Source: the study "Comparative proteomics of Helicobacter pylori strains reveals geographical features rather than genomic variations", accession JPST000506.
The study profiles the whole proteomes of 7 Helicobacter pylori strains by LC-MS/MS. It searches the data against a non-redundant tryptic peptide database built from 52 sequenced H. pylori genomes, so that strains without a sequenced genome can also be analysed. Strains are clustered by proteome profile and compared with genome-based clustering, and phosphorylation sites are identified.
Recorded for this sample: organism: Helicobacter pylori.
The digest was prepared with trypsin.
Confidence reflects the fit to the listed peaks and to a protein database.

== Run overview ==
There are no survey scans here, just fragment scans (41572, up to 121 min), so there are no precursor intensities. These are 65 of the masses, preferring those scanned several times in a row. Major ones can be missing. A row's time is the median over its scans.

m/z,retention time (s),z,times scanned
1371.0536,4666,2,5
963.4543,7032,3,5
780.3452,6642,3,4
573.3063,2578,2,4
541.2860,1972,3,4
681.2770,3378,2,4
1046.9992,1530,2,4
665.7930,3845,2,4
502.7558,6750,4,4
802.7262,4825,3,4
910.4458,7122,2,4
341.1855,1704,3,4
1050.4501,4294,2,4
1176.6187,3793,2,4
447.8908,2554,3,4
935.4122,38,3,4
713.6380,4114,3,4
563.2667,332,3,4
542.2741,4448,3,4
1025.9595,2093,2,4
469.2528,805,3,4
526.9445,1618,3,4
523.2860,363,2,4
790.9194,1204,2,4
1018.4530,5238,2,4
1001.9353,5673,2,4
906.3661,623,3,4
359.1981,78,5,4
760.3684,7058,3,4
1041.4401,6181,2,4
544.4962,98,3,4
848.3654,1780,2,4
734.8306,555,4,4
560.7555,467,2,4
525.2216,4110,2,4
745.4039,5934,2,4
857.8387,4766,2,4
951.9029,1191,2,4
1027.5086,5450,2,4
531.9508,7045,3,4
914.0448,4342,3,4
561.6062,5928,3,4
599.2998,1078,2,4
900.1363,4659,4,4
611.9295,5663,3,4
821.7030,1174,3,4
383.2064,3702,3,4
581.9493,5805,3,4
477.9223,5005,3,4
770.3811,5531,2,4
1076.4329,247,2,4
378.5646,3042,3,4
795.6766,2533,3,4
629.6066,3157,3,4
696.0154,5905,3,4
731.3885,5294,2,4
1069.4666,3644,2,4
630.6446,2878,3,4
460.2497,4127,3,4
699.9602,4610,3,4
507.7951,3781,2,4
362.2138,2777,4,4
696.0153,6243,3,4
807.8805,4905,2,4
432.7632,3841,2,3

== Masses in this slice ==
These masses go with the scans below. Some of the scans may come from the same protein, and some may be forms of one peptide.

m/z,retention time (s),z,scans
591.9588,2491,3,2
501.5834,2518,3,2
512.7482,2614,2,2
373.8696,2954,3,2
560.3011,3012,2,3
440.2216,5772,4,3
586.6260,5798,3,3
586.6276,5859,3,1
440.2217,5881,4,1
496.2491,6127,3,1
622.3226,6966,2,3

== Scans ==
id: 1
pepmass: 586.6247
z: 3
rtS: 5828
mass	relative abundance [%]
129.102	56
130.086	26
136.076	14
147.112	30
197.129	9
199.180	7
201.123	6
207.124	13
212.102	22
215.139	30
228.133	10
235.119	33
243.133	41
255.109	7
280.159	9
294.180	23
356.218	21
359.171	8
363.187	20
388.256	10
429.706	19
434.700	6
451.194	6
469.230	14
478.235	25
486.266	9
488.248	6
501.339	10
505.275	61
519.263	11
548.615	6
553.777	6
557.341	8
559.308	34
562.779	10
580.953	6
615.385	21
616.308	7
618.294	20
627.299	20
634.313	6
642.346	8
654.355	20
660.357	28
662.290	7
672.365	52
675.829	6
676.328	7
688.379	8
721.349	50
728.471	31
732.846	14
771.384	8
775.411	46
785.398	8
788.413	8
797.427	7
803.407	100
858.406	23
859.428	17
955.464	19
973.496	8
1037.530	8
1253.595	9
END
Best candidate: DRLTVSMPHSEPNFK [99%]
Marked peaks: {"147.112": "y1+", "294.180": "y2+", "505.275": "y4+", "634.313": "y5+", "721.349": "y6+", "858.406": "y7+", "429.706": "y7++", "955.464": "y8+", "478.235": "y8++", "486.266": "b4+", "672.365": "b6+", "803.407": "b7+", "1037.530": "b9+", "519.263": "b9++", "562.779": "b10++", "1253.595": "b11+", "627.299": "b11++", "675.829": "b12++", "732.846": "b13++", "129.102": "y1-H2O+", "130.086": "y1-NH3+", "488.248": "y4-NH3+", "616.308": "y5-H2O+", "469.230": "y8-H2O++", "255.109": "b2-NH3+", "654.355": "b6-H2O+", "785.398": "b7-H2O+", "553.777": "b10-H2O++", "618.294": "b11-H2O++", "775.411": "a7+", "580.953": "parent-NH3+++", "197.129": "int LT-H2O", "201.123": "int TV", "207.124": "int PH-CO", "212.102": "int PN", "215.139": "int LT", "235.119": "int PH", "359.171": "int PNF", "451.194": "int PHSE", "662.290": "int PHSEPN", "676.328": "b12++ iso1"}
Probable second peptide in the scan: IEIIQTSNAQTPVTDK (3+, m/z 586.65): b2+ 243.133, b3+ 356.218, y3+ 363.187, y5+ 559.308, y6+ 660.357, y7+ 788.413, y9+ 973.496

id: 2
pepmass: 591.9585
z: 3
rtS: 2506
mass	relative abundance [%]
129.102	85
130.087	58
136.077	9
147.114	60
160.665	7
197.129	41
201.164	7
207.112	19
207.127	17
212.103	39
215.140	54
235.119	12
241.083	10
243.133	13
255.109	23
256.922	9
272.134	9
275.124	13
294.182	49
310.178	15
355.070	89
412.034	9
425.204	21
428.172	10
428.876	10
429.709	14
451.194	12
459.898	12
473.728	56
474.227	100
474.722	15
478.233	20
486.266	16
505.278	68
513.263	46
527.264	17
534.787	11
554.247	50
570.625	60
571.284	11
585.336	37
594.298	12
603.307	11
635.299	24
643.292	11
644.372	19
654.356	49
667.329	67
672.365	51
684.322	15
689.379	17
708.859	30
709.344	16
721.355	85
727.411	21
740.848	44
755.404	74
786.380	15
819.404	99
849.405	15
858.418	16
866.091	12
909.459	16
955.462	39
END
Compared with scan 1, this peptide measures about 16.00 Da heavier. Recurring here: that scan's y1+, y2+, y4+, y6+, y7+, y7++, y8+ and y8++. Moved by the same mass, divided by the ion's charge: scan 1's b7+ to 819.404, b9++ to 527.264, b11++ to 635.299, b13++ to 740.848.
Best candidate: DRLTVSM(ox)PHSEPNFK [99%]
Marked peaks: {"147.114": "y1+", "294.182": "y2+", "505.278": "y4+", "721.355": "y6+", "858.418": "y7+", "429.709": "y7++", "955.462": "y8+", "478.233": "y8++", "272.134": "b2+", "486.266": "b4+", "585.336": "b5+", "672.365": "b6+", "819.404": "b7+", "527.264": "b9++", "635.299": "b11++", "740.848": "b13++", "129.102": "y1-H2O+", "130.087": "y1-NH3+", "255.109": "b2-NH3+", "654.356": "b6-H2O+", "755.404": "b7-CH4SO+", "644.372": "a6+", "570.625": "parent-CH4SO+++", "451.194": "int PHSE"}

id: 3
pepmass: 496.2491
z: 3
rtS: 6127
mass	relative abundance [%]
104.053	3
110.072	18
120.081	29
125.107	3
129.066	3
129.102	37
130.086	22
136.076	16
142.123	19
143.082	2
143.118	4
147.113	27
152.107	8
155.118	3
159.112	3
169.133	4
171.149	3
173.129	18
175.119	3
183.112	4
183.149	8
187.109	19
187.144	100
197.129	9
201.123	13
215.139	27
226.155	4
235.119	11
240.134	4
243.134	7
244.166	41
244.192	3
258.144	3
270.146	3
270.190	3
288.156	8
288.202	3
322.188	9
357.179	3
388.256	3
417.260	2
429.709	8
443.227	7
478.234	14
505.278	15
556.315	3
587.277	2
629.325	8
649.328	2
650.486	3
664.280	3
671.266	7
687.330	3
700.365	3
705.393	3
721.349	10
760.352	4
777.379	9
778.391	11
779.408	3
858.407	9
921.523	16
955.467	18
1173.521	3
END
Compared with scan 1, this peptide measures about 271.13 Da lighter. Shared peaks include that scan's y1+, y4+, y6+, y7+, y7++, y8+ and y8++. Moved by the same mass: scan 1's b4+ to 215.139 (b2+ here).
Best candidate: LTVSMPHSEPNFK [98%]
Marked peaks: {"147.113": "y1+", "505.278": "y4+", "721.349": "y6+", "858.407": "y7+", "429.709": "y7++", "955.467": "y8+", "478.234": "y8++", "1173.521": "y10+", "587.277": "y10++", "687.330": "y12++", "215.139": "b2+", "629.325": "b6+", "129.102": "y1-H2O+", "130.086": "y1-NH3+", "197.129": "b2-H2O+", "187.144": "a2+", "159.112": "int VS-CO", "173.129": "int TV-CO", "183.112": "int TV-H2O", "187.109": "int VS", "201.123": "int TV", "235.119": "int PH", "270.146": "int TVS-H2O", "288.156": "int TVS", "104.053": "imm M", "110.072": "imm H", "120.081": "imm F"}

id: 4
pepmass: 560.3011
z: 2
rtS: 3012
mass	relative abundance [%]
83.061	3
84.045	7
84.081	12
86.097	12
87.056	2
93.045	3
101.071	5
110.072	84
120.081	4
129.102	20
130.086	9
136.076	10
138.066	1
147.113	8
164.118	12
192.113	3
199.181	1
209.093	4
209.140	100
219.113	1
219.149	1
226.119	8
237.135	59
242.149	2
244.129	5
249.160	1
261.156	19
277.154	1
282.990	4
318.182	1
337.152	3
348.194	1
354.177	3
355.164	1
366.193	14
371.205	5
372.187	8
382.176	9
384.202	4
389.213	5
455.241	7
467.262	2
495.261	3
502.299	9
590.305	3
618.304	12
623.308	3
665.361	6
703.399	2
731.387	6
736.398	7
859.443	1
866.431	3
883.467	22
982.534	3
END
Best candidate: HVFAYLQNK [99%]
Marked peaks: {"147.113": "y1+", "261.156": "y2+", "389.213": "y3+", "502.299": "y4+", "665.361": "y5+", "736.398": "y6+", "883.467": "y7+", "982.534": "y8+", "237.135": "b2+", "384.202": "b3+", "455.241": "b4+", "618.304": "b5+", "731.387": "b6+", "859.443": "b7+", "129.102": "y1-H2O+", "130.086": "y1-NH3+", "244.129": "y2-NH3+", "371.205": "y3-H2O+", "372.187": "y3-NH3+", "209.140": "a2+", "590.305": "a5+", "219.113": "int FA", "242.149": "int LQ", "249.160": "int YL-CO", "277.154": "int YL", "318.182": "int VFA", "348.194": "int AYL", "382.176": "int FAY", "495.261": "int FAYL", "84.045": "imm Q-NH3", "84.081": "imm K-NH3", "86.097": "imm L/I", "87.056": "imm N", "101.071": "imm Q", "110.072": "imm H", "120.081": "imm F", "136.076": "imm Y"}

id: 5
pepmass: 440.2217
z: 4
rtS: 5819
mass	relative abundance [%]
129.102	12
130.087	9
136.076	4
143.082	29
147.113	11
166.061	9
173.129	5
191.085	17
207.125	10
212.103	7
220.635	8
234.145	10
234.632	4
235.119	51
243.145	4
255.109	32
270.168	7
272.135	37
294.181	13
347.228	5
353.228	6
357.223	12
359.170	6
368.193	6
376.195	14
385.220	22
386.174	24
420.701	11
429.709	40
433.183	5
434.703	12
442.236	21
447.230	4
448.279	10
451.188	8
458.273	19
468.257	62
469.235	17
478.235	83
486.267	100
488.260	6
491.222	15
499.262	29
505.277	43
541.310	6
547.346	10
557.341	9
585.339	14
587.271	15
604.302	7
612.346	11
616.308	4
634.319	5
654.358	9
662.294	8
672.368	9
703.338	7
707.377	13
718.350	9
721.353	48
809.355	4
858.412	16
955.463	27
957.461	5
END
Same neutral mass as scan 1, in a different charge state and at about the same time. Recurring here: scan 1's y2+, y4+, y5+, y6+, y7+, y7++, y8+ and y8++.
Best candidate: DRLTVSMPHSEPNFK [99%]
Marked peaks: {"147.113": "y1+", "294.181": "y2+", "505.277": "y4+", "634.319": "y5+", "721.353": "y6+", "858.412": "y7+", "429.709": "y7++", "955.463": "y8+", "478.235": "y8++", "587.271": "y10++", "272.135": "b2+", "385.220": "b3+", "486.267": "b4+", "585.339": "b5+", "672.368": "b6+", "129.102": "y1-H2O+", "130.087": "y1-NH3+", "616.308": "y5-H2O+", "703.338": "y6-H2O+", "420.701": "y7-H2O++", "255.109": "b2-NH3+", "368.193": "b3-NH3+", "468.257": "b4-H2O+", "234.632": "b4-H2O++", "654.358": "b6-H2O+", "357.223": "a3+", "458.273": "a4+", "557.341": "a5+", "207.125": "int PH-CO", "212.103": "int PN", "235.119": "int PH", "359.170": "int PNF", "662.294": "int PHSEPN"}

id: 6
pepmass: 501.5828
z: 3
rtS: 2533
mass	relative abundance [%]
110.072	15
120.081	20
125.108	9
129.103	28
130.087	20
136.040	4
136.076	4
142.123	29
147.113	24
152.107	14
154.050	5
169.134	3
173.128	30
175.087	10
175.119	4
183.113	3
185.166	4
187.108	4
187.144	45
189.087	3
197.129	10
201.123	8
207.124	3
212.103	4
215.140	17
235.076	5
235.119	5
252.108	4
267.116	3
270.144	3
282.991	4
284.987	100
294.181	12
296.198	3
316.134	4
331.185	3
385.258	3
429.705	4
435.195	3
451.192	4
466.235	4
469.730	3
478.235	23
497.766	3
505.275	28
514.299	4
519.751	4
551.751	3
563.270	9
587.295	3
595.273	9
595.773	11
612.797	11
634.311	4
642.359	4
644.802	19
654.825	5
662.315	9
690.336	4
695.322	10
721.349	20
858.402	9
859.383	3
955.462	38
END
Relative to scan 3, the neutral mass is about 16.00 Da heavier. Shared peaks include that scan's b2+, y1+, y4+, y6+, y7+, y7++, y8+ and y8++. Moved by the same mass, divided by the ion's charge: that scan's y10++ to 595.273, y12++ to 695.322.
Best candidate: LTVSM(ox)PHSEPNFK [99%]
Marked peaks: {"147.113": "y1+", "294.181": "y2+", "505.275": "y4+", "634.311": "y5+", "721.349": "y6+", "858.402": "y7+", "429.705": "y7++", "955.462": "y8+", "478.235": "y8++", "551.751": "y9++", "595.273": "y10++", "644.802": "y11++", "695.322": "y12++", "215.140": "b2+", "129.103": "y1-H2O+", "130.087": "y1-NH3+", "469.730": "y8-NH3++", "519.751": "y9-CH4SO++", "563.270": "y10-CH4SO++", "197.129": "b2-H2O+", "296.198": "b3-H2O+", "187.144": "a2+", "173.128": "int TV-CO", "183.113": "int TV-H2O", "187.108": "int VS", "201.123": "int TV", "207.124": "int PH-CO", "212.103": "int PN", "235.076": "int SM(ox)", "235.119": "int PH", "451.192": "int PHSE", "110.072": "imm H", "120.081": "imm F", "595.773": "y10++ iso1"}

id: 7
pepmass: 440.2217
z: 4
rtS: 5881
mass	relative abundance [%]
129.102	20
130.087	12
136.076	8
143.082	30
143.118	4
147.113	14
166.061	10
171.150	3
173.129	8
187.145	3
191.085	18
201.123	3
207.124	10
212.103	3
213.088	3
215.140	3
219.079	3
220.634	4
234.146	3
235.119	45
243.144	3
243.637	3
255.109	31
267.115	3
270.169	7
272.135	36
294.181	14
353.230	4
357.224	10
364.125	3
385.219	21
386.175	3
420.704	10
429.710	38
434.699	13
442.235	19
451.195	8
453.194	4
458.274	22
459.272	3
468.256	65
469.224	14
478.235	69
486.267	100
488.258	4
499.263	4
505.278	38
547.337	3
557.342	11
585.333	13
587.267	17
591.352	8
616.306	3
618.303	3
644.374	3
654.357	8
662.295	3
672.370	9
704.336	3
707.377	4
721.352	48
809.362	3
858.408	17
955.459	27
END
Same precursor as scan 5. The peaks in common include that scan's y2+, y4+, y6+, y7+, y7++, y8+, y8++ and y10++.
Best candidate: DRLTVSMPHSEPNFK [99%]
Marked peaks: {"147.113": "y1+", "294.181": "y2+", "505.278": "y4+", "721.352": "y6+", "858.408": "y7+", "429.710": "y7++", "955.459": "y8+", "478.235": "y8++", "587.267": "y10++", "272.135": "b2+", "385.219": "b3+", "486.267": "b4+", "243.637": "b4++", "585.333": "b5+", "672.370": "b6+", "129.102": "y1-H2O+", "130.087": "y1-NH3+", "616.306": "y5-H2O+", "420.704": "y7-H2O++", "255.109": "b2-NH3+", "468.256": "b4-H2O+", "654.357": "b6-H2O+", "357.224": "a3+", "458.274": "a4+", "557.342": "a5+", "644.374": "a6+", "173.129": "int TV-CO", "187.145": "int LT-CO", "191.085": "int SM-CO", "201.123": "int TV", "207.124": "int PH-CO", "212.103": "int PN", "215.140": "int LT", "219.079": "int SM", "235.119": "int PH", "451.195": "int PHSE", "453.194": "int SMPH"}

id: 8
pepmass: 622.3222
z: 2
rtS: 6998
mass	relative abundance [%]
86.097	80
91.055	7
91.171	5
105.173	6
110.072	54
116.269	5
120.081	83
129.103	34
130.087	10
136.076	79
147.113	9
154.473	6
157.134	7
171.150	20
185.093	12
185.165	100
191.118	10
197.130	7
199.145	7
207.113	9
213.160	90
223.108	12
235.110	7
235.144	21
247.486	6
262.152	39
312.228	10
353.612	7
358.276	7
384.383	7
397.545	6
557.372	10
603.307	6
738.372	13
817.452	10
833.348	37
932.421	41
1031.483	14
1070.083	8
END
Best candidate: VLVVYC(cam)YAEK [90%]
Marked peaks: {"147.113": "y1+", "833.348": "y6+", "932.421": "y7+", "1031.483": "y8+", "213.160": "b2+", "312.228": "b3+", "129.103": "y1-H2O+", "130.087": "y1-NH3+", "185.165": "a2+", "171.150": "int VV-CO", "199.145": "int VV", "207.113": "int YA-CO", "235.110": "int YA", "86.097": "imm L/I", "136.076": "imm Y"}

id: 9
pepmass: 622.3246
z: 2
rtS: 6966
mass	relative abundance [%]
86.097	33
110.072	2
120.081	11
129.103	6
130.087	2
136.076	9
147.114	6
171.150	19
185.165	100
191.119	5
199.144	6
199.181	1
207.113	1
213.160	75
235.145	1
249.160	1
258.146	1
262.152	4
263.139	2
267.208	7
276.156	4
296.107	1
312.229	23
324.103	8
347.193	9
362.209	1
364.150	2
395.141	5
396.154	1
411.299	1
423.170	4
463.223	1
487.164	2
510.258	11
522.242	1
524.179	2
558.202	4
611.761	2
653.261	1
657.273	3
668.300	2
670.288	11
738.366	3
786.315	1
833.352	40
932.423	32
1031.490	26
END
The same precursor as scan 8. Shared peaks include scan 8's b2+, b3+, y1+, y6+, y7+ and y8+.
Best candidate: VLVVYC(cam)YAEK [99%]
Marked peaks: {"147.114": "y1+", "276.156": "y2+", "347.193": "y3+", "510.258": "y4+", "670.288": "y5+", "833.352": "y6+", "932.423": "y7+", "1031.490": "y8+", "213.160": "b2+", "312.229": "b3+", "411.299": "b4+", "129.103": "y1-H2O+", "130.087": "y1-NH3+", "258.146": "y2-H2O+", "653.261": "y5-NH3+", "185.165": "a2+", "171.150": "int VV-CO", "199.144": "int VV", "235.145": "int VY-CO", "263.139": "int VY", "296.107": "int YC(cam)-CO", "324.103": "int YC(cam)", "362.209": "int VVY", "364.150": "int YAE", "395.141": "int C(cam)YA", "423.170": "int VYC(cam)", "487.164": "int YC(cam)Y", "522.242": "int VVYC(cam)", "524.179": "int C(cam)YAE", "558.202": "int YC(cam)YA", "86.097": "imm L/I", "136.076": "imm Y"}

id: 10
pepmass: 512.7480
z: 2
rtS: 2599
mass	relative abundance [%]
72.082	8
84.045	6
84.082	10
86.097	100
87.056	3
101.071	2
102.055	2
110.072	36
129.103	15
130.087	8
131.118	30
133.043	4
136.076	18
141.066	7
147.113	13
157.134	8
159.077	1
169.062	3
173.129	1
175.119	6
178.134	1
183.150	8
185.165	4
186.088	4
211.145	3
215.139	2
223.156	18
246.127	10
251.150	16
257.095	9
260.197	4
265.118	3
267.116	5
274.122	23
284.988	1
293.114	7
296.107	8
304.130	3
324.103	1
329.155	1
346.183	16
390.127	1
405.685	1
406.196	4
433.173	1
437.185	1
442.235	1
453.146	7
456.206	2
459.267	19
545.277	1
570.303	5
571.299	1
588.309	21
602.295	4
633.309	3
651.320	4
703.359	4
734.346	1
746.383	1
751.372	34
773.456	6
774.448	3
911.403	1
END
Best candidate: IC(cam)YEIGNR [99%]
Marked peaks: {"175.119": "y1+", "346.183": "y3+", "459.267": "y4+", "588.309": "y5+", "751.372": "y6+", "911.403": "y7+", "456.206": "y7++", "274.122": "b2+", "437.185": "b3+", "329.155": "y3-NH3+", "570.303": "y5-H2O+", "734.346": "y6-NH3+", "246.127": "a2+", "265.118": "int YE-CO", "293.114": "int YE", "296.107": "int C(cam)Y-CO", "324.103": "int C(cam)Y", "406.196": "int YEI", "453.146": "int C(cam)YE", "84.045": "imm E-H2O", "86.097": "imm L/I", "87.056": "imm N", "102.055": "imm E", "133.043": "imm C(cam)", "136.076": "imm Y"}

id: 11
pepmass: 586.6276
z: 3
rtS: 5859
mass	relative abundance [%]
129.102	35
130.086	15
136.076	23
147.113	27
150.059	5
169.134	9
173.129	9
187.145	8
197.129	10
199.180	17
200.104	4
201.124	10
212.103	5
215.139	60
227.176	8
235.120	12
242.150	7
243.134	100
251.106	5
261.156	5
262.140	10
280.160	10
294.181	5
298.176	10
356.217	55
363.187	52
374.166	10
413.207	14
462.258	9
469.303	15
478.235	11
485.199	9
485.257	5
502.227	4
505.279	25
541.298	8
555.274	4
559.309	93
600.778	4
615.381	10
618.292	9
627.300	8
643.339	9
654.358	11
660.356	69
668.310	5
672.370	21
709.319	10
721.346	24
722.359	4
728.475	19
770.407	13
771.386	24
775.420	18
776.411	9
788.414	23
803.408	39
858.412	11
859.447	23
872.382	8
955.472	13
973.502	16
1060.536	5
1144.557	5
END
Same neutral mass as scan 5, at another charge. Shared peaks include scan 5's b6+, y1+, y2+, y4+, y6+, y7+, y8+ and y8++.
Best candidate: DRLTVSMPHSEPNFK [99%]
Marked peaks: {"147.113": "y1+", "294.181": "y2+", "505.279": "y4+", "721.346": "y6+", "858.412": "y7+", "955.472": "y8+", "478.235": "y8++", "672.370": "b6+", "803.408": "b7+", "627.300": "b11++", "129.102": "y1-H2O+", "130.086": "y1-NH3+", "654.358": "b6-H2O+", "618.292": "b11-H2O++"}
Probable second peptide in the scan: IEIIQTSNAQTPVTDK (3+, m/z 586.65): b2+ 243.134, y2+ 262.140, b3+ 356.217, y3+ 363.187, y4+ 462.258, b4+ 469.303, y5+ 559.309, y6+ 660.356, y7+ 788.414, y9+ 973.502

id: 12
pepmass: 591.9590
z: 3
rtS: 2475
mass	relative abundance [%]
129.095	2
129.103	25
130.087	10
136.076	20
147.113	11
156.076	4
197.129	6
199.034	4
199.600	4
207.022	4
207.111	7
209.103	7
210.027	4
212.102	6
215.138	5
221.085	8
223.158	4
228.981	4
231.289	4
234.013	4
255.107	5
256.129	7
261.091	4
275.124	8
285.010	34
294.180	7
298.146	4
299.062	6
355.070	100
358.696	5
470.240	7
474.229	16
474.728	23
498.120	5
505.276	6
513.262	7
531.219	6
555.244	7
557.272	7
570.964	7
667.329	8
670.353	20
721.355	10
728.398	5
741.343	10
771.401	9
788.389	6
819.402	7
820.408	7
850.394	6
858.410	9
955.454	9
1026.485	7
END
Same precursor as scan 2. The peaks in common include that scan's b7+, y1+, y2+, y4+, y6+, y7+ and y8+.
Best candidate: DRLTVSM(ox)PHSEPNFK [90%]
Marked peaks: {"147.113": "y1+", "294.180": "y2+", "505.276": "y4+", "721.355": "y6+", "858.410": "y7+", "955.454": "y8+", "819.402": "b7+", "129.103": "y1-H2O+", "130.087": "y1-NH3+", "255.107": "b2-NH3+"}

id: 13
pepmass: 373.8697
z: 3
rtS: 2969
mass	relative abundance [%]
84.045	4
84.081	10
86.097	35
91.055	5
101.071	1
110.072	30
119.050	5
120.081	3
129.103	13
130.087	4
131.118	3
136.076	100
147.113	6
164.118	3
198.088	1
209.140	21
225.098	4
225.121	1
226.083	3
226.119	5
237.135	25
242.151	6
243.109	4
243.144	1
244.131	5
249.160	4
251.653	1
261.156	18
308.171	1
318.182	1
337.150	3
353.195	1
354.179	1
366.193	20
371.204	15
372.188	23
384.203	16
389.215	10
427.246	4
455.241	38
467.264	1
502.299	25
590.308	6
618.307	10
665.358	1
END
The same neutral mass as scan 4, in a different charge state. The peaks in common include scan 4's b3+, b4+, b5+, y1+, y2+, y3+, y4+ and y5+.
Best candidate: HVFAYLQNK [99%]
Marked peaks: {"147.113": "y1+", "261.156": "y2+", "389.215": "y3+", "502.299": "y4+", "251.653": "y4++", "665.358": "y5+", "237.135": "b2+", "384.203": "b3+", "455.241": "b4+", "618.307": "b5+", "129.103": "y1-H2O+", "130.087": "y1-NH3+", "243.144": "y2-H2O+", "244.131": "y2-NH3+", "371.204": "y3-H2O+", "372.188": "y3-NH3+", "209.140": "a2+", "427.246": "a4+", "590.308": "a5+", "242.151": "int LQ", "243.109": "int QN", "318.182": "int VFA", "84.045": "imm Q-NH3", "84.081": "imm K-NH3", "86.097": "imm L/I", "101.071": "imm Q", "110.072": "imm H", "120.081": "imm F", "136.076": "imm Y"}

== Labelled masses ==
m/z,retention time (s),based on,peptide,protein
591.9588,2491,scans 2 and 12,DRLTVSM(ox)PHSEPNFK,ureE
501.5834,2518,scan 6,LTVSM(ox)PHSEPNFK,ureE
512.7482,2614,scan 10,IC(cam)YEIGNR,ureE
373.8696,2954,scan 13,HVFAYLQNK,rplQ
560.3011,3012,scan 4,HVFAYLQNK,rplQ
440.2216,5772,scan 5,DRLTVSMPHSEPNFK,ureE
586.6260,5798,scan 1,DRLTVSMPHSEPNFK,ureE
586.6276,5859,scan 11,DRLTVSMPHSEPNFK,ureE
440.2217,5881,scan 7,DRLTVSMPHSEPNFK,ureE
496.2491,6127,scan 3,LTVSMPHSEPNFK,ureE
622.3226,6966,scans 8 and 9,VLVVYC(cam)YAEK,cagH

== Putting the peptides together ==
- Scans 1, 2, 3, 5, 6, 7, 10, 11 and 12: 3 peptides of Urease accessory protein UreE (ureE, A0A1Q9JC52). These scans cover residues 97-104 and 147-161 of its 173 residues.